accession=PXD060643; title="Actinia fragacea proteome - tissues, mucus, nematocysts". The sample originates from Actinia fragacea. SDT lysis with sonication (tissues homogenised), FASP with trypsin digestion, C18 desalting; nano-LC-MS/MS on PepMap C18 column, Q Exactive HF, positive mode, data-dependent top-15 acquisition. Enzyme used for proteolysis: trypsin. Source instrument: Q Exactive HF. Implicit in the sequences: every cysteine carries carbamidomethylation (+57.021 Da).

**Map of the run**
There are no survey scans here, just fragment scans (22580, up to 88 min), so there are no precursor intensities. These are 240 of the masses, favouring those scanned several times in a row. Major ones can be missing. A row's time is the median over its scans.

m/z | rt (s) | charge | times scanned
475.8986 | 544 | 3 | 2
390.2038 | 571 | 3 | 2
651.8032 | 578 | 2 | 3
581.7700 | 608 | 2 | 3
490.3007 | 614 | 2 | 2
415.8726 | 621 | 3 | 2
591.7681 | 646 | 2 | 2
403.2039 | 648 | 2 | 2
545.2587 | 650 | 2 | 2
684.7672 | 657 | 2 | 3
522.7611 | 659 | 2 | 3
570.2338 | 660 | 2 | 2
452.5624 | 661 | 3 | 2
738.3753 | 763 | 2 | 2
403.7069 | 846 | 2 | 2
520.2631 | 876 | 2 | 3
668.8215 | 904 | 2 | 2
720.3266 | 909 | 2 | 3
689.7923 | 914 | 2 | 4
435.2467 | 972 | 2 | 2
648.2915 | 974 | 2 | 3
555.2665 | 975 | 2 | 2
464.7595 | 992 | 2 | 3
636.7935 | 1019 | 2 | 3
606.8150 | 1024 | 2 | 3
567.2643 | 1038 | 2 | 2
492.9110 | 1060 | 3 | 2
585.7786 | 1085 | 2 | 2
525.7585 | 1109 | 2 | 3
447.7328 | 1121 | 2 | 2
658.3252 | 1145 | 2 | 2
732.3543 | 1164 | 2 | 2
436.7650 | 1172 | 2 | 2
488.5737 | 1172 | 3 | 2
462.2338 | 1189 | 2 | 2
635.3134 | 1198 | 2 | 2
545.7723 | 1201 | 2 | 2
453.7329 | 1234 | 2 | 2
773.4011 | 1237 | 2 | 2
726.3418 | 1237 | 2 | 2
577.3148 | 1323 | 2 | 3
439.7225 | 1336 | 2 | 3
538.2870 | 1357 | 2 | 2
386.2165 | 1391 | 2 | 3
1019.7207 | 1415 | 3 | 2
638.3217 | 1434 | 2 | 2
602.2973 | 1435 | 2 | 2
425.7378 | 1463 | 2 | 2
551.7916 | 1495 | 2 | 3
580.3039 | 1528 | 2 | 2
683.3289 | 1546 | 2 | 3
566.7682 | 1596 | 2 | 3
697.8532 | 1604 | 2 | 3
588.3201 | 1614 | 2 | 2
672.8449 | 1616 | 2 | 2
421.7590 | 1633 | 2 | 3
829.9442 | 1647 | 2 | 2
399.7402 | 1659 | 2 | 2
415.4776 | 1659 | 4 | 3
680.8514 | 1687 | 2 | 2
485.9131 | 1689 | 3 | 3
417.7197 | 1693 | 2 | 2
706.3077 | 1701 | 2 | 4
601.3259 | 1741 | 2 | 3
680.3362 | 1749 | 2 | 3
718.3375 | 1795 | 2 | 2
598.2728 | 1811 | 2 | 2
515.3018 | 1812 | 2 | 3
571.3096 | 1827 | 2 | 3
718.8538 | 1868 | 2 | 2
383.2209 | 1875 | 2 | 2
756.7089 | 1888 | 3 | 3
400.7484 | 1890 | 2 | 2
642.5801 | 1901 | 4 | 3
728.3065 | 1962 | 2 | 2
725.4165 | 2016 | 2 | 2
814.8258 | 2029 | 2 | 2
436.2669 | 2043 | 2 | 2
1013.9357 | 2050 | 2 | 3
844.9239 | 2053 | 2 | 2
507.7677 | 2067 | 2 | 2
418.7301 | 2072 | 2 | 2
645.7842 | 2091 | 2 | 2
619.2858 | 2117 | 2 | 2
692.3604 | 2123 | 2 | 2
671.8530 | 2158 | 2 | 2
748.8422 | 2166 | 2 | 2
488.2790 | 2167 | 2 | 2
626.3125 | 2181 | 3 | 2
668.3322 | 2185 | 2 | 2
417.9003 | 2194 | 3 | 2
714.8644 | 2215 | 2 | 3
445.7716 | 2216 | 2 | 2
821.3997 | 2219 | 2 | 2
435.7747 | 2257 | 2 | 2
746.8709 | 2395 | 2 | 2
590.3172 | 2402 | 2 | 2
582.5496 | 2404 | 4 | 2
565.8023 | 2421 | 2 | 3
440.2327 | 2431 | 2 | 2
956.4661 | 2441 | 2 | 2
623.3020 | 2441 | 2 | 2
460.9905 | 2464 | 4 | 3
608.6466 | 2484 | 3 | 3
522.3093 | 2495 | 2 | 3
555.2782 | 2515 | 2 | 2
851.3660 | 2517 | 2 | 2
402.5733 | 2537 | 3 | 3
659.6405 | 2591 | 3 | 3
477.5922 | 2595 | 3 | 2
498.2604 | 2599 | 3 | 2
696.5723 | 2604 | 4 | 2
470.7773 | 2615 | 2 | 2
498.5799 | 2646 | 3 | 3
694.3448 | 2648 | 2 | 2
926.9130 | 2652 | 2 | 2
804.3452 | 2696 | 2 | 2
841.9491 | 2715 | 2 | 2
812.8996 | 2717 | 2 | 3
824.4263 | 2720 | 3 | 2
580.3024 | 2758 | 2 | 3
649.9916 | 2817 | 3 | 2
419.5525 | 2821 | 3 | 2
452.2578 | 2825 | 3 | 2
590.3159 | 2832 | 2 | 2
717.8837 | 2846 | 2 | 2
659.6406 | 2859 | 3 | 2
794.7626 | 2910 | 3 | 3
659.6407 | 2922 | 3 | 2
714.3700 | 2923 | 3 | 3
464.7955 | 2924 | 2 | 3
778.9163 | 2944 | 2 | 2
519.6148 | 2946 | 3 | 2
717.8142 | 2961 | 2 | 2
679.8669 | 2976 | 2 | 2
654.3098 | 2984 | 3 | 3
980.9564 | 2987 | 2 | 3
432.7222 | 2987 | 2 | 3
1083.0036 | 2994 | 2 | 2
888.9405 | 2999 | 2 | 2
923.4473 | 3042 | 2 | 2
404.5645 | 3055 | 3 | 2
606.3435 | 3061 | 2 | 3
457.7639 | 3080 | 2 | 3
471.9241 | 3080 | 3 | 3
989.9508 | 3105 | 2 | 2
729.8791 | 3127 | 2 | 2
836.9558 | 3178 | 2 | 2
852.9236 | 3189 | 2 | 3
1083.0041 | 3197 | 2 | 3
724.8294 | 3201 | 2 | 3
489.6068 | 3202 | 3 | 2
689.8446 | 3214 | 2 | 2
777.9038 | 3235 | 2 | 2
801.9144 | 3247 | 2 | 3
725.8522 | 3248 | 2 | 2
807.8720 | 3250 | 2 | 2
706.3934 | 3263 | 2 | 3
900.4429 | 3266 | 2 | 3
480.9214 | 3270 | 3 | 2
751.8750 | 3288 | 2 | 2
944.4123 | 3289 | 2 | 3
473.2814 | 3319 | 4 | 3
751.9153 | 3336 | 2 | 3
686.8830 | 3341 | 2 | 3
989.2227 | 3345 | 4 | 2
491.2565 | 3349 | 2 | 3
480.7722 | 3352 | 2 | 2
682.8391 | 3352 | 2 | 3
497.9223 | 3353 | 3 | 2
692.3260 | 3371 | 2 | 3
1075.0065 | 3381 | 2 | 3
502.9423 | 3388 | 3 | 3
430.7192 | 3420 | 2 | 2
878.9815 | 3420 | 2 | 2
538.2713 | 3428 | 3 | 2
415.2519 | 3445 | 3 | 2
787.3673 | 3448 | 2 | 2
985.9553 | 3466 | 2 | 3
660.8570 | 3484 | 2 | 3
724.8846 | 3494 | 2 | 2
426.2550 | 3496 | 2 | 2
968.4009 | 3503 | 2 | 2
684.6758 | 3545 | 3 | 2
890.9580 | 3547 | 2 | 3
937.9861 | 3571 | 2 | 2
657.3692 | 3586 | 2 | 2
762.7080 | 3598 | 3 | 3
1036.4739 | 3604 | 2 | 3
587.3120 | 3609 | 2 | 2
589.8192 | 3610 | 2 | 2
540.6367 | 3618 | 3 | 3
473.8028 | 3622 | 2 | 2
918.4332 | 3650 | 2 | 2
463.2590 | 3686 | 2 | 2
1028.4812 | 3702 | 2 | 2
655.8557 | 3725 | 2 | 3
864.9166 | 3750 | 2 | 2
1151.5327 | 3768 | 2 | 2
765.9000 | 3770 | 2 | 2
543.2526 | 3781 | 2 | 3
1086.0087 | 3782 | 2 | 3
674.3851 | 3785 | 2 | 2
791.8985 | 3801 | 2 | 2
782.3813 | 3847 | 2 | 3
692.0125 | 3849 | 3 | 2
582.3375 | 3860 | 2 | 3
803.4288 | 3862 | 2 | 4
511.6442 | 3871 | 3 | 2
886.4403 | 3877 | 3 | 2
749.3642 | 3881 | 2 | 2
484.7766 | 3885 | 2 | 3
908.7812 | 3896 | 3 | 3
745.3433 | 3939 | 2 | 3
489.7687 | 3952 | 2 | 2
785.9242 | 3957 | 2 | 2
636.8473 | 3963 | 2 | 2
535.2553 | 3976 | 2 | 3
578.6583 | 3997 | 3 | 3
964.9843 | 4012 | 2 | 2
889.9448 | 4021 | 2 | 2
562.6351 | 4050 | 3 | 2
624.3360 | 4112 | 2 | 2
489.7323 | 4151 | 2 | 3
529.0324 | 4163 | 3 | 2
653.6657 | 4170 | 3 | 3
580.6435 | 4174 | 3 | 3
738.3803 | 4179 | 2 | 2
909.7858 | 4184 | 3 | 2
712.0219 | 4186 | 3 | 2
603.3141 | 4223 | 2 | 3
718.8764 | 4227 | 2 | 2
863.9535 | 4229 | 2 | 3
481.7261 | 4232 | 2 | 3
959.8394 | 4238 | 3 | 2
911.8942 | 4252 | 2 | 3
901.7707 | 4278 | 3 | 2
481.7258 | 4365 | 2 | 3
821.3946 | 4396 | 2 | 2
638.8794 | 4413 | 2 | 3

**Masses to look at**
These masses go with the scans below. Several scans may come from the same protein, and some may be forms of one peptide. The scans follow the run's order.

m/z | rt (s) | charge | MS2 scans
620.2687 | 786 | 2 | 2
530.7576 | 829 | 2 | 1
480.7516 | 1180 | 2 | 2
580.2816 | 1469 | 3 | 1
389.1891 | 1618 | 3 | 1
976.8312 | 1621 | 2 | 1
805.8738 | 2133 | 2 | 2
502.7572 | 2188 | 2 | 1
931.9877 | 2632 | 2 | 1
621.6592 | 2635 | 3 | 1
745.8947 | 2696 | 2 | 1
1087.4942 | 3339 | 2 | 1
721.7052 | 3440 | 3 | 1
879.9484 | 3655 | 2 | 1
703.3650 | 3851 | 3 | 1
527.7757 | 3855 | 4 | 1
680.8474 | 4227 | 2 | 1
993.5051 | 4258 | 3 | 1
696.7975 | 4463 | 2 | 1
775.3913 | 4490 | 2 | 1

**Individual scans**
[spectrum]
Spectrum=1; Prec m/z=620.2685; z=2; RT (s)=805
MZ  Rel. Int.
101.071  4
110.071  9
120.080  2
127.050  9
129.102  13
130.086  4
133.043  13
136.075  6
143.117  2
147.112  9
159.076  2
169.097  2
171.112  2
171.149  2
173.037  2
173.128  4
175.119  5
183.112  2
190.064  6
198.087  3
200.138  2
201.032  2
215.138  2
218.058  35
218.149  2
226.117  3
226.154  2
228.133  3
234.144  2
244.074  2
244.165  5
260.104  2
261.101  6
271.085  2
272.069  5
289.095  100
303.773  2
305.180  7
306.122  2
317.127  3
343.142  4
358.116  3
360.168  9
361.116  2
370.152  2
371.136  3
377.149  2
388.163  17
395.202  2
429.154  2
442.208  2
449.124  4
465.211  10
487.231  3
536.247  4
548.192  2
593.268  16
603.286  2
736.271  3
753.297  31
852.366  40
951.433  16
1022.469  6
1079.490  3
Ions assigned: 147.112 (y1 +K), 218.149 (y2 +A), 305.180 (y3 +S), 465.211 (y4 +C), 536.247 (y5 +A), 593.268 (y6 +G), 753.297 (y7 +C), 377.149 (y7^2), 852.366 (y8 +V), 951.433 (y9 +V), 1022.469 (y10 +A), 1079.490 (y11 +G), 218.058 (b2 +CG), 289.095 (b3 +A), 388.163 (b4 +V), 487.231 (b5 +V), 129.102 (y1-H2O), 130.086 (y1-NH3), 200.138 (y2-H2O), 736.271 (y7-NH3), 271.085 (b3-H2O), 370.152 (b4-H2O), 133.043 (a1), 190.064 (a2), 261.101 (a3), 360.168 (a4), 143.117 (AV-CO internal), 159.076 (SA internal), 171.112 (AV internal), 228.133 (GAV internal), 260.104 (VC internal), 317.127 (VCG internal), 449.124 (CGAC internal)
Putative peptide: CGAVVCGACSAK
How sure: secure, 99%

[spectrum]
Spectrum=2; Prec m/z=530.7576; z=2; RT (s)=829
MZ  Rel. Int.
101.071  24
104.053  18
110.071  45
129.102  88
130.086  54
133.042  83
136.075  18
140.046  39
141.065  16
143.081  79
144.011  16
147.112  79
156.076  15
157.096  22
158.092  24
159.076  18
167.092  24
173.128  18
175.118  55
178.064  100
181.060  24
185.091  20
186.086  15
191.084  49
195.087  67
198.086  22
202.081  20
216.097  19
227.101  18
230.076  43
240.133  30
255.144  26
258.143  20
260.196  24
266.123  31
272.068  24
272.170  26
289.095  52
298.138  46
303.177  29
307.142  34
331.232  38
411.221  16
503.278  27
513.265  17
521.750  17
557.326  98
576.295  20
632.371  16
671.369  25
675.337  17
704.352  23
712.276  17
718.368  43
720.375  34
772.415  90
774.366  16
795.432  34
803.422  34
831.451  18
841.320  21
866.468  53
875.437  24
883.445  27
Ions assigned: 147.112 (y1 +K), 260.196 (y2 +L), 331.232 (y3 +A), 557.326 (y5 +PE), 671.369 (y6 +N), 772.415 (y7 +T), 289.095 (b2 +CQ), 129.102 (y1-H2O), 130.086 (y1-NH3), 883.445 (y8-NH3), 272.068 (b2-NH3), 133.042 (a1), 521.750 (p-H2O^2), 298.138 (PEA internal), 411.221 (PEAL internal), 101.071 (Imm-Q)
Putative peptide: CQTNPEALK
How sure: secure, 99%

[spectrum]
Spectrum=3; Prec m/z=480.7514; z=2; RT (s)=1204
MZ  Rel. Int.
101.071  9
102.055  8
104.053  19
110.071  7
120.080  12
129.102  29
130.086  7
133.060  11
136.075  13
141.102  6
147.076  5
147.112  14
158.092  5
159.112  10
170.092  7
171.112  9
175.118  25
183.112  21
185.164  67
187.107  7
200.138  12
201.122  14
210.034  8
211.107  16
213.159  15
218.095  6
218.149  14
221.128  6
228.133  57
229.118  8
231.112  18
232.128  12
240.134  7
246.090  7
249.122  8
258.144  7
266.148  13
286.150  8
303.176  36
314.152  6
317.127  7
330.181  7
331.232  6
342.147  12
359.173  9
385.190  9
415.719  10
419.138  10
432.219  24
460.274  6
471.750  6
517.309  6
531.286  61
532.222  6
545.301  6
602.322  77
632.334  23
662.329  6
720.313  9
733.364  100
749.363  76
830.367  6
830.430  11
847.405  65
Ions assigned: 175.118 (y1 +R), 303.176 (y2 +Q), 432.219 (y3 +E), 531.286 (y4 +V), 266.148 (y4^2), 602.322 (y5 +A), 733.364 (y6 +M), 847.405 (y7 +N), 228.133 (b2 +IN), 359.173 (b3 +M), 158.092 (y1-NH3), 286.150 (y2-NH3), 211.107 (b2-NH3), 342.147 (b3-NH3), 200.138 (a2), 171.112 (AV internal), 201.122 (VE-CO internal), 218.095 (NM-CO internal), 229.118 (VE internal), 246.090 (NM internal), 317.127 (NMA internal), 101.071 (Imm-Q), 102.055 (Imm-E), 104.053 (Imm-M)
Putative peptide: INMAVEQR
How sure: secure, 99%

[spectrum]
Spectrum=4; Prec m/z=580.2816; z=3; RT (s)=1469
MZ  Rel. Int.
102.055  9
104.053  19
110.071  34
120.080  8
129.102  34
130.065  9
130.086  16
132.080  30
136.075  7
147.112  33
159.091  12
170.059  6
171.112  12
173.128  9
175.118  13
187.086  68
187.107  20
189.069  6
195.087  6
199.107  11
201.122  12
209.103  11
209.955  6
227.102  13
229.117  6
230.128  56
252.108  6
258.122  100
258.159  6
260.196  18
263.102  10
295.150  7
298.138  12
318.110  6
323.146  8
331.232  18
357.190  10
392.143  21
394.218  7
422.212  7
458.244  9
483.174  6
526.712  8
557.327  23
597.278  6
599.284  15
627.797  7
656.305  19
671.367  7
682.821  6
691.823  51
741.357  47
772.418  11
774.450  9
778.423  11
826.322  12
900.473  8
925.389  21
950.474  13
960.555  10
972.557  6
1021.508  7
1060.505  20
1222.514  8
Relative to scan 2, this peptide measures about 678.32 Da heavier. Shared peaks include scan 2's y1, y2, y3, y5, y6 and y7.
Ions assigned: 147.112 (y1 +K), 260.196 (y2 +L), 331.232 (y3 +A), 557.327 (y5 +PE), 671.367 (y6 +N), 772.418 (y7 +T), 900.473 (y8 +Q), 1060.505 (y9 +C), 599.284 (y10^2 +H), 627.797 (y11^2 +G), 656.305 (y12^2 +G), 691.823 (y13^2 +A), 741.357 (y14^2 +V), 258.122 (b2 +AW), 357.190 (b3 +V), 129.102 (y1-H2O), 130.086 (y1-NH3), 682.821 (y13-H2O^2), 230.128 (a2), 171.112 (VA internal), 195.087 (GH internal), 199.107 (PE-CO internal), 227.102 (PE internal), 252.108 (GGH internal), 298.138 (PEA internal), 323.146 (AGGH internal), 483.174 (GHCQ internal), 102.055 (Imm-E), 110.071 (Imm-H), 159.091 (Imm-W)
Putative peptide: AWVAGGHCQTNPEALK
How sure: secure, 99%

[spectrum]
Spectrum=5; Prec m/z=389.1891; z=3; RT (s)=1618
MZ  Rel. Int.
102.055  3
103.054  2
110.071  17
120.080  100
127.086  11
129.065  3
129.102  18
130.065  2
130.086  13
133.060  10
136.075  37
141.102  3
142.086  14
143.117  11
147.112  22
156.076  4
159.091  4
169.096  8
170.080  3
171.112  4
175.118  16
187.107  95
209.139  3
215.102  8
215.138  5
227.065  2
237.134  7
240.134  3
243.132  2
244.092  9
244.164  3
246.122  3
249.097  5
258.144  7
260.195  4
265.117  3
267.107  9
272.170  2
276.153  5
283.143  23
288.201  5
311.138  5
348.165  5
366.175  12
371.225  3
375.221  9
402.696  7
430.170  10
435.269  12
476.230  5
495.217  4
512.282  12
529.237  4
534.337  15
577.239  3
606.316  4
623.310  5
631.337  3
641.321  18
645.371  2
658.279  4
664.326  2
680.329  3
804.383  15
Ions assigned: 147.112 (y1 +K), 276.153 (y2 +E), 375.221 (y3 +V), 512.282 (y4 +H), 641.321 (y5 +E), 804.383 (y6 +Y), 402.696 (y6^2), 476.230 (y7^2 +F), 215.102 (b2 +DV), 129.102 (y1-H2O), 130.086 (y1-NH3), 258.144 (y2-H2O), 623.310 (y5-H2O), 187.107 (a2), 209.139 (HV-CO internal), 237.134 (HV internal), 249.097 (EH-H2O internal), 267.107 (EH internal), 283.143 (FY-CO internal), 311.138 (FY internal), 348.165 (EHV-H2O internal), 366.175 (EHV internal), 430.170 (YEH internal), 495.217 (EHVE internal), 529.237 (YEHV internal), 577.239 (FYEH internal), 102.055 (Imm-E), 110.071 (Imm-H), 120.080 (Imm-F), 136.075 (Imm-Y)
Putative peptide: DVFYEHVEK
How sure: secure, 99%

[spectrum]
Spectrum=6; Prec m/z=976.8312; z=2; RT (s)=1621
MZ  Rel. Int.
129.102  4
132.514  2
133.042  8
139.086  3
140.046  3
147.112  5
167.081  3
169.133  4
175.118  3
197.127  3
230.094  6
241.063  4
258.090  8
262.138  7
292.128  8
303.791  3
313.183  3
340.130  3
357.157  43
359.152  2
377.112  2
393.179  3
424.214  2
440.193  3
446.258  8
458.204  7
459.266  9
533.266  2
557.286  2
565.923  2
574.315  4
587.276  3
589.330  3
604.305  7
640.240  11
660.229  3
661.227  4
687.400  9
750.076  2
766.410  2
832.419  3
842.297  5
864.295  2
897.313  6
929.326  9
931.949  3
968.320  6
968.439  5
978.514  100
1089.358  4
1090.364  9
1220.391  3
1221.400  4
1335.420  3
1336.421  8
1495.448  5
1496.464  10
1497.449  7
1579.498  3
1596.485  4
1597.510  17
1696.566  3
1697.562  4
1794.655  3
Ions assigned: 147.112 (y1 +K), 262.138 (y2 +D), 393.179 (y3 +M), 640.240 (y5 +SC), 842.297 (y7 +SD), 929.326 (y8 +S), 1089.358 (y9 +C), 1220.391 (y10 +M), 1335.420 (y11 +D), 1495.448 (y12 +C), 1596.485 (y13 +T), 258.090 (b2 +CP), 357.157 (b3 +V), 458.204 (b4 +T), 864.295 (b7 +CDM), 129.102 (y1-H2O), 440.193 (b4-H2O), 133.042 (a1), 230.094 (a2), 968.320 (p-NH3^2), 377.112 (TCD internal), 1221.400 (y10+i)
Putative peptide: CPVTCDMCSSDSCMDK
How sure: secure, 99%

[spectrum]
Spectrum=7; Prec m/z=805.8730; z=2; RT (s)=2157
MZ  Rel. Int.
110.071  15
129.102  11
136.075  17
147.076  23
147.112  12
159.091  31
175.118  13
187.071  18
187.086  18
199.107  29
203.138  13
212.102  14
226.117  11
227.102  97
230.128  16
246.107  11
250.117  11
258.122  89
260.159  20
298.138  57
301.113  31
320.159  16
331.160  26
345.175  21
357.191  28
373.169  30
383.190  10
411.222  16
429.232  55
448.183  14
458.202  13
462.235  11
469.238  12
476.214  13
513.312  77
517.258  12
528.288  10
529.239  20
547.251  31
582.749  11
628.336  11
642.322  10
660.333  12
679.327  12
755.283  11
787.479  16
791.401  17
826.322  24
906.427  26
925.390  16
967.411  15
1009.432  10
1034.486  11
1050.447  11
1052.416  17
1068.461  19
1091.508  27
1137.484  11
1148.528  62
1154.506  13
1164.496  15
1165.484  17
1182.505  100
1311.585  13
Relative to scan 4, this peptide measures about 128.09 Da lighter. The peaks in common include scan 4's b2 and b3. Moved by the same mass: scan 4's y3 to 203.138 (y2 here), y5 to 429.232 (y4 here).
Ions assigned: 203.138 (y2 +AL), 429.232 (y4 +PE), 258.122 (b2 +AW), 357.191 (b3 +V), 679.327 (b7), 967.411 (b9 +CQ), 1068.461 (b10 +T), 1182.505 (b11 +N), 411.222 (y4-H2O), 331.160 (b7-H2O^2), 1050.447 (b10-H2O), 1164.496 (b11-H2O), 1165.484 (b11-NH3), 582.749 (b11-H2O^2), 230.128 (a2), 1154.506 (a11), 298.138 (PEA internal), 110.071 (Imm-H), 159.091 (Imm-W)
Putative peptide: AWVAGGHCQTNPEAL
How sure: secure, 99%

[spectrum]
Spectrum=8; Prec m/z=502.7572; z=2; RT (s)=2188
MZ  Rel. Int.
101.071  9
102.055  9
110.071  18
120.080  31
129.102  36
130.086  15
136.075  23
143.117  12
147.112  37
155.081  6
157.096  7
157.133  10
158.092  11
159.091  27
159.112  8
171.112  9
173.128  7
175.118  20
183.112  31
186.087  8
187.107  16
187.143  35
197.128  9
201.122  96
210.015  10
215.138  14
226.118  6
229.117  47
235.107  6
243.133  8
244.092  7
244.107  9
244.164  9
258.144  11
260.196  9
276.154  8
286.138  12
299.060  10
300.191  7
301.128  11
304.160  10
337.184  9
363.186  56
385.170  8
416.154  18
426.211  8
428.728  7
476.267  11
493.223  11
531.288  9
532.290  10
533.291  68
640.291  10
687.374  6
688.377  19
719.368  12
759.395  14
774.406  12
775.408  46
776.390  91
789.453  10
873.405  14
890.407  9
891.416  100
Ions assigned: 147.112 (y1 +K), 276.154 (y2 +E), 363.186 (y3 +S), 476.267 (y4 +I), 533.291 (y5 +G), 719.368 (y6 +W), 776.390 (y7 +G), 891.416 (y8 +D), 229.117 (b2 +ID), 286.138 (b3 +G), 129.102 (y1-H2O), 130.086 (y1-NH3), 873.405 (y8-H2O), 201.122 (a2), 258.144 (a3), 143.117 (GI-CO internal), 171.112 (GI internal), 244.107 (GW internal), 301.128 (GWG internal), 416.154 (DGWG internal), 102.055 (Imm-E), 159.091 (Imm-W)
Putative peptide: IDGWGISEK
How sure: secure, 99%

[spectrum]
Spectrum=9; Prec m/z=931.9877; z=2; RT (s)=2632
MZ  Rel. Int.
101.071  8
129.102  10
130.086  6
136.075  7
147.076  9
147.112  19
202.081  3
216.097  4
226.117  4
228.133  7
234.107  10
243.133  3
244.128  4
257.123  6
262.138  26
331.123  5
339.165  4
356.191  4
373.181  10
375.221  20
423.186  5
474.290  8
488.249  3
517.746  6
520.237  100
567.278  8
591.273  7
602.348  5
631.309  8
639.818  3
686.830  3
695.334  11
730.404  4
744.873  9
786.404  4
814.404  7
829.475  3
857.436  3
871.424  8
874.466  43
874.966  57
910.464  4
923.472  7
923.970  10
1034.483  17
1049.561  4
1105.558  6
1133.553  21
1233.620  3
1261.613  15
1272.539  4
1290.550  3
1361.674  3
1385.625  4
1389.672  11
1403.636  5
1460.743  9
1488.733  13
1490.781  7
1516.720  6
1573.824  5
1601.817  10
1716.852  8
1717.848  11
Ions assigned: 147.112 (y1 +K), 262.138 (y2 +D), 375.221 (y3 +I), 474.290 (y4 +V), 602.348 (y5 +Q), 730.404 (y6 +Q), 829.475 (y7 +V), 1049.561 (y9 +GY), 1490.781 (y14), 874.466 (y16^2 +TR), 373.181 (b3 +DTR), 814.404 (b8), 871.424 (b9 +G), 1034.483 (b10 +Y), 517.746 (b10^2), 1133.553 (b11 +V), 567.278 (b11^2), 1261.613 (b12 +Q), 631.309 (b12^2), 1389.672 (b13 +Q), 695.334 (b13^2), 1488.733 (b14 +V), 744.873 (b14^2), 1601.817 (b15 +I), 1716.852 (b16 +D), 129.102 (y1-H2O), 130.086 (y1-NH3), 244.128 (y2-H2O), 686.830 (b13-NH3^2), 786.404 (a8), 1105.558 (a11), 1233.620 (a12), 1361.674 (a13), 1460.743 (a14), 1573.824 (a15), 923.472 (p-NH3^2), 228.133 (VQ internal), 257.123 (QQ internal), 356.191 (VQQ internal), 101.071 (Imm-Q), 136.075 (Imm-Y), 874.966 (y16^2+i), 923.970 (p-NH3^2+i), 1717.848 (b16+i)
Putative peptide: DTRPTSGVGYVQQVIDK
How sure: secure, 99%

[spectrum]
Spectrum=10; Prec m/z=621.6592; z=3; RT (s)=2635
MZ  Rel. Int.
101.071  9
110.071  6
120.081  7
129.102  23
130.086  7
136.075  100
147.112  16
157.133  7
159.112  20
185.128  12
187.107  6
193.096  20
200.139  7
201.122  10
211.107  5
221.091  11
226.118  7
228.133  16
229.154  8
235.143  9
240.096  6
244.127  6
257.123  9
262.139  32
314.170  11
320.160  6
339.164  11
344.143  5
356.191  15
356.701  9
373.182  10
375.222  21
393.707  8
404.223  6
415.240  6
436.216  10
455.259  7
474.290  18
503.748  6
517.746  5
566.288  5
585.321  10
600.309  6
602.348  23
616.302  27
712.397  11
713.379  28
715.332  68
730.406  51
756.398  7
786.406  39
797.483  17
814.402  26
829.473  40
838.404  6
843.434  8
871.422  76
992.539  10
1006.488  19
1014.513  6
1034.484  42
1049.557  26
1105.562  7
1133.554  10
Same neutral mass as scan 9, at another charge and at about the same time. Recurring here: scan 9's y1, y2, y3, y4, y5, y6, y7 and y9.
Ions assigned: 147.112 (y1 +K), 262.139 (y2 +D), 375.222 (y3 +I), 474.290 (y4 +V), 602.348 (y5 +Q), 730.406 (y6 +Q), 829.473 (y7 +V), 415.240 (y7^2), 992.539 (y8 +Y), 1049.557 (y9 +G), 373.182 (b3 +DTR), 715.332 (b7), 814.402 (b8 +V), 871.422 (b9 +G), 436.216 (b9^2), 1034.484 (b10 +Y), 517.746 (b10^2), 1133.554 (b11 +V), 129.102 (y1-H2O), 130.086 (y1-NH3), 244.127 (y2-H2O), 585.321 (y5-NH3), 712.397 (y6-H2O), 713.379 (y6-NH3), 356.701 (y6-H2O^2), 786.406 (a8), 843.434 (a9), 1006.488 (a10), 1105.562 (a11), 193.096 (GY-CO internal), 200.139 (VQ-CO internal), 221.091 (GY internal), 228.133 (VQ internal), 257.123 (QQ internal), 320.160 (VGY internal), 356.191 (VQQ internal), 455.259 (VQQV internal), 101.071 (Imm-Q), 136.075 (Imm-Y)
Putative peptide: DTRPTSGVGYVQQVIDK
How sure: secure, 99%

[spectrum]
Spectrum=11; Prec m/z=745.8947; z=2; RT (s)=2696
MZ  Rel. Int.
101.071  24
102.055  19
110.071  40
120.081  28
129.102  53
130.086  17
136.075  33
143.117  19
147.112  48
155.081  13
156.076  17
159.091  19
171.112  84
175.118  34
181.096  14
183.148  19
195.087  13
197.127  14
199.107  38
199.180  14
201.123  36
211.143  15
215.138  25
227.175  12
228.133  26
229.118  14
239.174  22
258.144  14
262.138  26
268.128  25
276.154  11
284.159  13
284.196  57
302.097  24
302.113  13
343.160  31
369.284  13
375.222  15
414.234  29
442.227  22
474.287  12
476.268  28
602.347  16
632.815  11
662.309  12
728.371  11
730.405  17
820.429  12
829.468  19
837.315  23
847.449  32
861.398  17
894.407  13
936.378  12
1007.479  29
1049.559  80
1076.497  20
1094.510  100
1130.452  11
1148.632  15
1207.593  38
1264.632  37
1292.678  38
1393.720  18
Compared with scan 10, the neutral mass is about 372.18 Da lighter. Recurring here: that scan's y1, y2, y3, y4, y5, y6, y7 and y9. Shifted by that mass: scan 10's b7 to 343.160 (b4 here), b8 to 442.227 (b5 here), b10 to 662.309 (b7 here).
Ions assigned: 147.112 (y1 +K), 262.138 (y2 +D), 375.222 (y3 +I), 474.287 (y4 +V), 602.347 (y5 +Q), 730.405 (y6 +Q), 829.468 (y7 +V), 1049.559 (y9 +GY), 1148.632 (y10 +V), 1292.678 (y12 +SG), 1393.720 (y13 +T), 199.107 (b2 +PT), 343.160 (b4 +SG), 442.227 (b5 +V), 662.309 (b7 +GY), 129.102 (y1-H2O), 130.086 (y1-NH3), 181.096 (b2-H2O), 268.128 (b3-H2O), 171.112 (a2), 258.144 (a3), 414.234 (a5), 101.071 (Imm-Q), 136.075 (Imm-Y)
Putative peptide: PTSGVGYVQQVIDK
How sure: secure, 99%

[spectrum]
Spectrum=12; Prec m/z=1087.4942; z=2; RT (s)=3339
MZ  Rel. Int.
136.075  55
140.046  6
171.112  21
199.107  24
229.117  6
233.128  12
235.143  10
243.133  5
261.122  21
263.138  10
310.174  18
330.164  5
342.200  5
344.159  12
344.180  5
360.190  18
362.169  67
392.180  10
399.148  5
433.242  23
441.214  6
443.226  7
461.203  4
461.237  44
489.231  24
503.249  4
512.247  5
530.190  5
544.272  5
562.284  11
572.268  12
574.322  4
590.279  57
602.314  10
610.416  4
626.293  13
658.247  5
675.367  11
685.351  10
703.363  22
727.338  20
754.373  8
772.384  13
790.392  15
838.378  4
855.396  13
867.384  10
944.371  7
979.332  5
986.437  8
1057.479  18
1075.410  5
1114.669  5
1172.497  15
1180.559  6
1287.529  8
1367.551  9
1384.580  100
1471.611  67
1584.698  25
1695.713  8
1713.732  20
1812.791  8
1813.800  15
Ions assigned: 310.174 (y2 +YK), 441.214 (y3 +M), 512.247 (y4 +A), 626.293 (y5 +N), 727.338 (y6 +T), 855.396 (y7 +Q), 986.437 (y8 +M), 1057.479 (y9 +A), 1172.497 (y10 +D), 1287.529 (y11 +D), 1384.580 (y12 +P), 1471.611 (y13 +S), 1584.698 (y14 +L), 1713.732 (y15 +E), 1812.791 (y16 +V), 199.107 (b2 +TP), 362.169 (b3 +Y), 461.237 (b4 +V), 590.279 (b5 +E), 703.363 (b6 +L), 790.392 (b7 +S), 838.378 (y7-NH3), 1367.551 (y12-NH3), 1695.713 (y15-H2O), 344.159 (b3-H2O), 443.226 (b4-H2O), 572.268 (b5-H2O), 685.351 (b6-H2O), 772.384 (b7-H2O), 171.112 (a2), 433.242 (a4), 562.284 (a5), 675.367 (a6), 229.117 (VE internal), 233.128 (PY-CO internal), 235.143 (YV-CO internal), 243.133 (EL internal), 261.122 (PY internal), 263.138 (YV internal), 330.164 (ELS internal), 342.200 (VEL internal), 360.190 (PYV internal), 392.180 (YVE internal), 399.148 (PDDA internal), 489.231 (PYVE internal), 530.190 (PDDAM internal), 602.314 (PYVEL internal), 658.247 (PDDAMQ internal), 136.075 (Imm-Y), 1813.800 (y16+i)
Putative peptide: TPYVELSPDDAMQTNAMYK
How sure: secure, 99%

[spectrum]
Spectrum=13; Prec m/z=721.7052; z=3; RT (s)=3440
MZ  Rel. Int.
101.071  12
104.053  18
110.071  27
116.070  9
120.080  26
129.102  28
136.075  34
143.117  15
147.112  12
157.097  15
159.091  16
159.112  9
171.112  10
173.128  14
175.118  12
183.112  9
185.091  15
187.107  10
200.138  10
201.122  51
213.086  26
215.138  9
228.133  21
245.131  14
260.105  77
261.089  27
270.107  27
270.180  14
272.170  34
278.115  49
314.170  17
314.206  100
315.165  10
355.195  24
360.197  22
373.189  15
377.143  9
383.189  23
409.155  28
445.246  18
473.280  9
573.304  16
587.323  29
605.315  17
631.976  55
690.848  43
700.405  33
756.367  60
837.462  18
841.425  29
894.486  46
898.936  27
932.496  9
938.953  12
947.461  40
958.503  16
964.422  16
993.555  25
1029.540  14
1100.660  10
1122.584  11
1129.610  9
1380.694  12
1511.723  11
Ions assigned: 175.118 (y1 +R), 360.197 (y4 +GAG), 473.280 (y5 +I), 587.323 (y6 +N), 700.405 (y7 +L), 837.462 (y8 +H), 894.486 (y9 +G), 993.555 (y10 +V), 1122.584 (y11 +E), 605.315 (y12^2 +S), 1380.694 (y14 +GN), 690.848 (y14^2), 1511.723 (y15 +M), 756.367 (y15^2), 841.425 (y17^2 +GL), 898.936 (y18^2 +D), 947.461 (y19^2 +P), 631.976 (y19^3), 157.097 (b2 +VG), 270.180 (b3 +L), 938.953 (y19-NH3^2), 129.102 (a2), 270.107 (PDG internal), 383.189 (GLPD internal), 104.053 (Imm-M), 110.071 (Imm-H)
Putative peptide: VGLPDGLMGNSEVGHLNIGAGR
How sure: secure, 99%

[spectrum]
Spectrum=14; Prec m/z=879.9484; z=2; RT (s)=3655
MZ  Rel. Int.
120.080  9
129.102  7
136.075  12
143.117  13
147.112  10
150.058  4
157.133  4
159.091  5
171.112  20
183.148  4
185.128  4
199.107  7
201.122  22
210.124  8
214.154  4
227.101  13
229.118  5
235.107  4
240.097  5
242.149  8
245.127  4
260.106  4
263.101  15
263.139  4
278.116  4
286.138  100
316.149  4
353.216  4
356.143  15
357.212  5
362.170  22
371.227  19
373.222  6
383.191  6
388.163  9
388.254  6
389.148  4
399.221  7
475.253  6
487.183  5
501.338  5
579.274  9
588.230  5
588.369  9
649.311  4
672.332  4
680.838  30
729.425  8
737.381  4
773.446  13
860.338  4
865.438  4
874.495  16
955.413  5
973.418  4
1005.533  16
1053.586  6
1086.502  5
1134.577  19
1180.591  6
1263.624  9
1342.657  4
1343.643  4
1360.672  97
Ions assigned: 147.112 (y1 +K), 388.254 (y3 +LQ), 501.338 (y4 +L), 588.369 (y5 +S), 773.446 (y7 +GQ), 874.495 (y8 +T), 1005.533 (y9 +M), 1134.577 (y10 +E), 1263.624 (y11 +E), 1360.672 (y12 +P), 680.838 (y12^2), 737.381 (y13^2 +I), 171.112 (b2 +GL), 286.138 (b3 +D), 399.221 (b4 +I), 129.102 (y1-H2O), 371.227 (y3-NH3), 1342.657 (y12-H2O), 1343.643 (y12-NH3), 672.332 (y12-NH3^2), 143.117 (a2), 199.107 (PE-CO internal), 201.122 (SL internal), 214.154 (LQ-CO internal), 227.101 (PE internal), 229.118 (LD internal), 242.149 (LQ internal), 356.143 (PEE internal), 487.183 (PEEM internal), 588.230 (PEEMT internal)
Putative peptide: GLDIPEEMTGQSLLQK
How sure: secure, 99%

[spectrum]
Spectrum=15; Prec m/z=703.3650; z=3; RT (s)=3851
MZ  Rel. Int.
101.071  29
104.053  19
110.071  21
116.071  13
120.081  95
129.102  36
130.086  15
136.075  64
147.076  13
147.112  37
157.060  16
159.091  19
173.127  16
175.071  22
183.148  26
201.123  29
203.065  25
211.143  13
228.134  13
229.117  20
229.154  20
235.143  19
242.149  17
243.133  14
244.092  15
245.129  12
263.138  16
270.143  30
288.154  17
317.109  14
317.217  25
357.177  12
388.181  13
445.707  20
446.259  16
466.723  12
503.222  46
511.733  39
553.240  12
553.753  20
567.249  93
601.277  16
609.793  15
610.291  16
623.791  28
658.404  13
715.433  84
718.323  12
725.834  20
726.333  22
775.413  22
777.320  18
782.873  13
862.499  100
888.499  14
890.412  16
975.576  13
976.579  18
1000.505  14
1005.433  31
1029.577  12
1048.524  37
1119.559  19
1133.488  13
Ions assigned: 147.112 (y1 +K), 317.217 (y3 +AV), 446.259 (y4 +E), 658.404 (y6 +LV), 715.433 (y7 +G), 862.499 (y8 +F), 975.576 (y9 +L), 203.065 (b2 +SD), 317.109 (b4 +GG), 553.240 (b6 +VH), 777.320 (b8 +SH), 890.412 (b9 +I), 445.707 (b9^2), 1005.433 (b10 +D), 503.222 (b10^2), 1133.488 (b11 +Q), 567.249 (b11^2), 623.791 (b12^2 +L), 725.834 (b14^2 +FG), 129.102 (y1-H2O), 130.086 (y1-NH3), 229.154 (y2-NH3), 175.071 (a2), 201.123 (ID-CO internal), 229.117 (ID internal), 242.149 (QL internal), 244.092 (DQ internal), 357.177 (IDQ internal), 101.071 (Imm-Q), 110.071 (Imm-H), 120.081 (Imm-F), 726.333 (b14^2+i)
Putative peptide: SDGGVHSHIDQLFGLVEAVK
How sure: secure, 99%

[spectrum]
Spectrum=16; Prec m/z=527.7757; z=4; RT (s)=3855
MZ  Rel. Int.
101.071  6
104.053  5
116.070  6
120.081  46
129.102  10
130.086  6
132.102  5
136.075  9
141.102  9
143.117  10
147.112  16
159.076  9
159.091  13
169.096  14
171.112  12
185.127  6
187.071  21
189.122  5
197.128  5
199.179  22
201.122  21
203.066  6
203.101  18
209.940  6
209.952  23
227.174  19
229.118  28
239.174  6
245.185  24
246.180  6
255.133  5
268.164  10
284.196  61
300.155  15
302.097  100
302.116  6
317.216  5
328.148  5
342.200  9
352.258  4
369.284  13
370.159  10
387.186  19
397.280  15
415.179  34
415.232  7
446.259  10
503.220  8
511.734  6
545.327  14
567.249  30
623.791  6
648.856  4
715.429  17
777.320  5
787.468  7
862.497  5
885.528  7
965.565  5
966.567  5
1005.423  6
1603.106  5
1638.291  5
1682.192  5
The same neutral mass as scan 15, in a different charge state and at about the same time. The peaks in common include scan 15's b10^2, b11^2, b12^2, y1, y3, y4, y7 and y8.
Ions assigned: 147.112 (y1 +K), 246.180 (y2 +V), 317.216 (y3 +A), 446.259 (y4 +E), 545.327 (y5 +V), 715.429 (y7 +GL), 862.497 (y8 +F), 203.066 (b2 +SD), 777.320 (b8), 503.220 (b10^2 +ID), 567.249 (b11^2 +Q), 623.791 (b12^2 +L), 129.102 (y1-H2O), 130.086 (y1-NH3), 300.155 (VEA internal), 342.200 (LVE internal), 101.071 (Imm-Q), 120.081 (Imm-F)
Putative peptide: SDGGVHSHIDQLFGLVEAVK
How sure: secure, 99%

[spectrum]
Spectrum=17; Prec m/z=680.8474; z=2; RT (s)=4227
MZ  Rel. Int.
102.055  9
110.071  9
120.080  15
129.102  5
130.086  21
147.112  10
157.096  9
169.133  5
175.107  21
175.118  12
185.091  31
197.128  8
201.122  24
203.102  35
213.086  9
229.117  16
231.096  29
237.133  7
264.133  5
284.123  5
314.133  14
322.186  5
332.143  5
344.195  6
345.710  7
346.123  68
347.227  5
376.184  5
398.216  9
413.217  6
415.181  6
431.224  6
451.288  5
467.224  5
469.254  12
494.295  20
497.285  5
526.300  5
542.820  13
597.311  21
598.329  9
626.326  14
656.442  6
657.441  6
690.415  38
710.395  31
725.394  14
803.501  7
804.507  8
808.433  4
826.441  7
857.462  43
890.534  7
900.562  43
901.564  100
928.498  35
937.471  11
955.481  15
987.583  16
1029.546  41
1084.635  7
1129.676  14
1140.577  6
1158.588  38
Ions assigned: 175.118 (y1 +R), 322.186 (y2 +F), 469.254 (y3 +F), 597.311 (y4 +Q), 710.395 (y5 +L), 857.462 (y6 +F), 928.498 (y7 +A), 1029.546 (y8 +T), 1158.588 (y9 +E), 203.102 (b2 +TT), 332.143 (b3 +E), 1140.577 (y9-H2O), 185.091 (b2-H2O), 314.133 (b3-H2O), 415.181 (b4-H2O), 175.107 (a2), 102.055 (Imm-E), 120.080 (Imm-F)
Putative peptide: TTETAFLQFFR
How sure: secure, 99%
Probably co-isolated: VEFIHVTEPPSLPVFSLK [z=3] - 147.112 (y1), 229.117 (b2), 347.227 (y3), 376.184 (b3), 494.295 (y4), 626.326 (b5), 690.415 (y6), 725.394 (b6), 803.501 (y7), 826.441 (b7), 890.534 (y8), 955.481 (b8), 987.583 (y9), 1084.635 (y10)

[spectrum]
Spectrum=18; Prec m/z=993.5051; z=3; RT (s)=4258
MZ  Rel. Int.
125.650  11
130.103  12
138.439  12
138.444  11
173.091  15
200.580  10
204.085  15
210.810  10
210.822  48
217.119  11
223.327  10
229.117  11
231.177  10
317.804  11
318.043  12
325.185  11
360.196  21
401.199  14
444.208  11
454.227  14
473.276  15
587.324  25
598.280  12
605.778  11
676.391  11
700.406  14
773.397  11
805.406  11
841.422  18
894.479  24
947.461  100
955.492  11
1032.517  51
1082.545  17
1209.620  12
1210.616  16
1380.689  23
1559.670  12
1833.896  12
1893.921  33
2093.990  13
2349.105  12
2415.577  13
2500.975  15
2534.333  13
Compared with scan 13, the neutral mass is about 815.40 Da heavier. The peaks in common include scan 13's y4, y5, y6, y7, y9, y14, y17^2 and y19^2.
Ions assigned: 360.196 (y4), 473.276 (y5 +I), 587.324 (y6 +N), 700.406 (y7 +L), 894.479 (y9 +GH), 1209.620 (y12 +SEV), 1380.689 (y14 +GN), 841.422 (y17^2 +GLM), 1893.921 (y19 +PD), 947.461 (y19^2), 1032.517 (y21^2 +GL), 1210.616 (y25^2), 173.091 (b2 +AT), 401.199 (b4 +LD), 454.227 (b5-H2O), 598.280 (b7-H2O), 229.117 (LD internal)
Putative peptide: ATLDASGLSVGLPDGLMGNSEVGHLNIGAGR
How sure: probable, 90%

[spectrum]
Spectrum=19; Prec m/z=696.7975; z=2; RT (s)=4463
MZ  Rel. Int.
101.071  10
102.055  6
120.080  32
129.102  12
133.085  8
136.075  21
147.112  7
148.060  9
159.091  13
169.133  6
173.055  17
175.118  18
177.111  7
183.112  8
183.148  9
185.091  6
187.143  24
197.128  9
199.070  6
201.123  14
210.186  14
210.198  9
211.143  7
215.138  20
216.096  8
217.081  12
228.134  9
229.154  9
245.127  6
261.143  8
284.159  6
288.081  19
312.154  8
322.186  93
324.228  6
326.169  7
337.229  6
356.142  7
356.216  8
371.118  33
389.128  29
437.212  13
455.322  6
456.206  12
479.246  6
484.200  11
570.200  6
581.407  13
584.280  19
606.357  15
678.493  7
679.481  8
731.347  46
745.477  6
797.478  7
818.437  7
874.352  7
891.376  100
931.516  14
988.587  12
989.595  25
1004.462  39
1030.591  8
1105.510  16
Ions assigned: 175.118 (y1 +R), 322.186 (y2 +F), 437.212 (y3 +D), 584.280 (y4 +F), 731.347 (y5 +F), 891.376 (y6 +C), 1004.462 (y7 +L), 1105.510 (y8 +T), 173.055 (b2 +DG), 288.081 (b3 +D), 389.128 (b4 +T), 874.352 (y6-NH3), 371.118 (b4-H2O), 484.200 (b5-H2O), 187.143 (TL-CO internal), 197.128 (TL-H2O internal), 199.070 (DT-H2O internal), 215.138 (TL internal), 217.081 (DT internal), 570.200 (CFFD internal), 120.080 (Imm-F)
Putative peptide: DGDTLCFFDFR
How sure: secure, 99%

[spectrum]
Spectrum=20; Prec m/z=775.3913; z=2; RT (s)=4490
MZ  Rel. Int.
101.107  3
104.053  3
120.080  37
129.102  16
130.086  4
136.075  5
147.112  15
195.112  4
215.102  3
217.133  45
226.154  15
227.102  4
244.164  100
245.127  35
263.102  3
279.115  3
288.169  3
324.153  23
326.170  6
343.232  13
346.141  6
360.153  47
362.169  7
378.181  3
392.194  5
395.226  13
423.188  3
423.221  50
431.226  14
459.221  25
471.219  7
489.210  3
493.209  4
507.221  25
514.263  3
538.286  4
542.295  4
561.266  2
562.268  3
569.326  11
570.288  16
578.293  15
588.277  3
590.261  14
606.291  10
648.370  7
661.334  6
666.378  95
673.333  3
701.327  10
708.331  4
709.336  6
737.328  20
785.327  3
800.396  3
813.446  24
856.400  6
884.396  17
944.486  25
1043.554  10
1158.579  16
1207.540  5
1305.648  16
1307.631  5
Ions assigned: 147.112 (y1 +K), 244.164 (y2 +P), 343.232 (y3 +V), 569.326 (y5 +PE), 666.378 (y6 +P), 813.446 (y7 +F), 944.486 (y8 +M), 1043.554 (y9 +V), 1158.579 (y10 +D), 1305.648 (y11 +F), 245.127 (b2 +FP), 392.194 (b3 +F), 507.221 (b4 +D), 606.291 (b5 +V), 737.328 (b6 +M), 884.396 (b7 +F), 1207.540 (b10 +PPE), 129.102 (y1-H2O), 130.086 (y1-NH3), 226.154 (y2-H2O), 648.370 (y6-H2O), 489.210 (b4-H2O), 588.277 (b5-H2O), 217.133 (a2), 578.293 (a5), 709.336 (a6), 856.400 (a7), 195.112 (PP internal), 215.102 (DV internal), 227.102 (PE internal), 263.102 (FD internal), 279.115 (MF internal), 324.153 (PPE internal), 326.170 (PEV internal), 346.141 (DVM internal), 360.153 (PFD internal), 362.169 (FDV internal), 378.181 (VMF internal), 423.221 (PPEV internal), 459.221 (PFDV internal), 471.219 (FPPE internal), 493.209 (FDVM internal), 590.261 (PFDVM internal), 101.107 (Imm-K), 104.053 (Imm-M), 120.080 (Imm-F)
Putative peptide: FPFDVMFPPEVPK
How sure: secure, 99%

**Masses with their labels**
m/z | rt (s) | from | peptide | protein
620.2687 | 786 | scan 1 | CGAVVCGACSAK | Pleckstrin homology domain-containing family F member 2-like (A0A6P8ISZ8)
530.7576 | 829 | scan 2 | CQTNPEALK | Metalloendopeptidase (A0A6P8IH27)
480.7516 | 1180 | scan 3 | INMAVEQR | 2,3-bisphosphoglycerate-independent phosphoglycerate mutase (A0A6P8IKM3)
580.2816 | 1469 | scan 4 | AWVAGGHCQTNPEALK | Metalloendopeptidase (A0A6P8IH27)
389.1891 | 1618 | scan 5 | DVFYEHVEK | Metalloendopeptidase (A0A6P8IH27)
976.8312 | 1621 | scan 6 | CPVTCDMCSSDSCMDK | Metalloendopeptidase (A0A6P8IH27)
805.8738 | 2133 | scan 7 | AWVAGGHCQTNPEAL | Metalloendopeptidase (A0A6P8IH27)
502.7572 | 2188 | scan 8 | IDGWGISEK | 2,3-bisphosphoglycerate-independent phosphoglycerate mutase (A0A6P8IKM3)
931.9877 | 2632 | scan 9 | DTRPTSGVGYVQQVIDK | 2,3-bisphosphoglycerate-independent phosphoglycerate mutase (A0A6P8IKM3)
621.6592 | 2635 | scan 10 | DTRPTSGVGYVQQVIDK | 2,3-bisphosphoglycerate-independent phosphoglycerate mutase (A0A6P8IKM3)
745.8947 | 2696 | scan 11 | PTSGVGYVQQVIDK | 2,3-bisphosphoglycerate-independent phosphoglycerate mutase (A0A6P8IKM3)
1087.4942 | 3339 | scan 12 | TPYVELSPDDAMQTNAMYK | Metalloendopeptidase (A0A6P8IH27)
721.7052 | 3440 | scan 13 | VGLPDGLMGNSEVGHLNIGAGR | 2,3-bisphosphoglycerate-independent phosphoglycerate mutase (A0A6P8IKM3)
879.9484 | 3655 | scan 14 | GLDIPEEMTGQSLLQK | 2,3-bisphosphoglycerate-independent phosphoglycerate mutase (A0A6P8IKM3)
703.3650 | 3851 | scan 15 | SDGGVHSHIDQLFGLVEAVK | 2,3-bisphosphoglycerate-independent phosphoglycerate mutase (A0A6P8IKM3)
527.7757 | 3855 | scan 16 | SDGGVHSHIDQLFGLVEAVK | 2,3-bisphosphoglycerate-independent phosphoglycerate mutase (A0A6P8IKM3)
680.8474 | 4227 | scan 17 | TTETAFLQFFR | Metalloendopeptidase (A0A6P8IH27)
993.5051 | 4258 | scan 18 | ATLDASGLSVGLPDGLMGNSEVGHLNIGAGR | 2,3-bisphosphoglycerate-independent phosphoglycerate mutase (A0A6P8IKM3)
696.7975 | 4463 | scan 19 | DGDTLCFFDFR | 2,3-bisphosphoglycerate-independent phosphoglycerate mutase (A0A6P8IKM3)
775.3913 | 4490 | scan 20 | FPFDVMFPPEVPK | 2,3-bisphosphoglycerate-independent phosphoglycerate mutase (A0A6P8IKM3)

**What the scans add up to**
- Scans 2, 4, 5, 6, 7, 12 and 17: 7 peptides of Metalloendopeptidase (LOC116301183, A0A6P8IH27, Actinia tenebrosa). These scans cover residues 122-132, 247-265, 322-337, 343-358 and 565-573 of its 637 residues.
- Scans 3, 8, 9, 10, 11, 13, 14, 15, 16, 18, 19 and 20: 10 peptides of 2,3-bisphosphoglycerate-independent phosphoglycerate mutase (LOC116302246, A0A6P8IKM3, Actinia tenebrosa). These scans cover residues 13-21, 47-77, 86-93, 122-141, 158-174, 256-266, 304-316 and 500-515 of its 515 residues.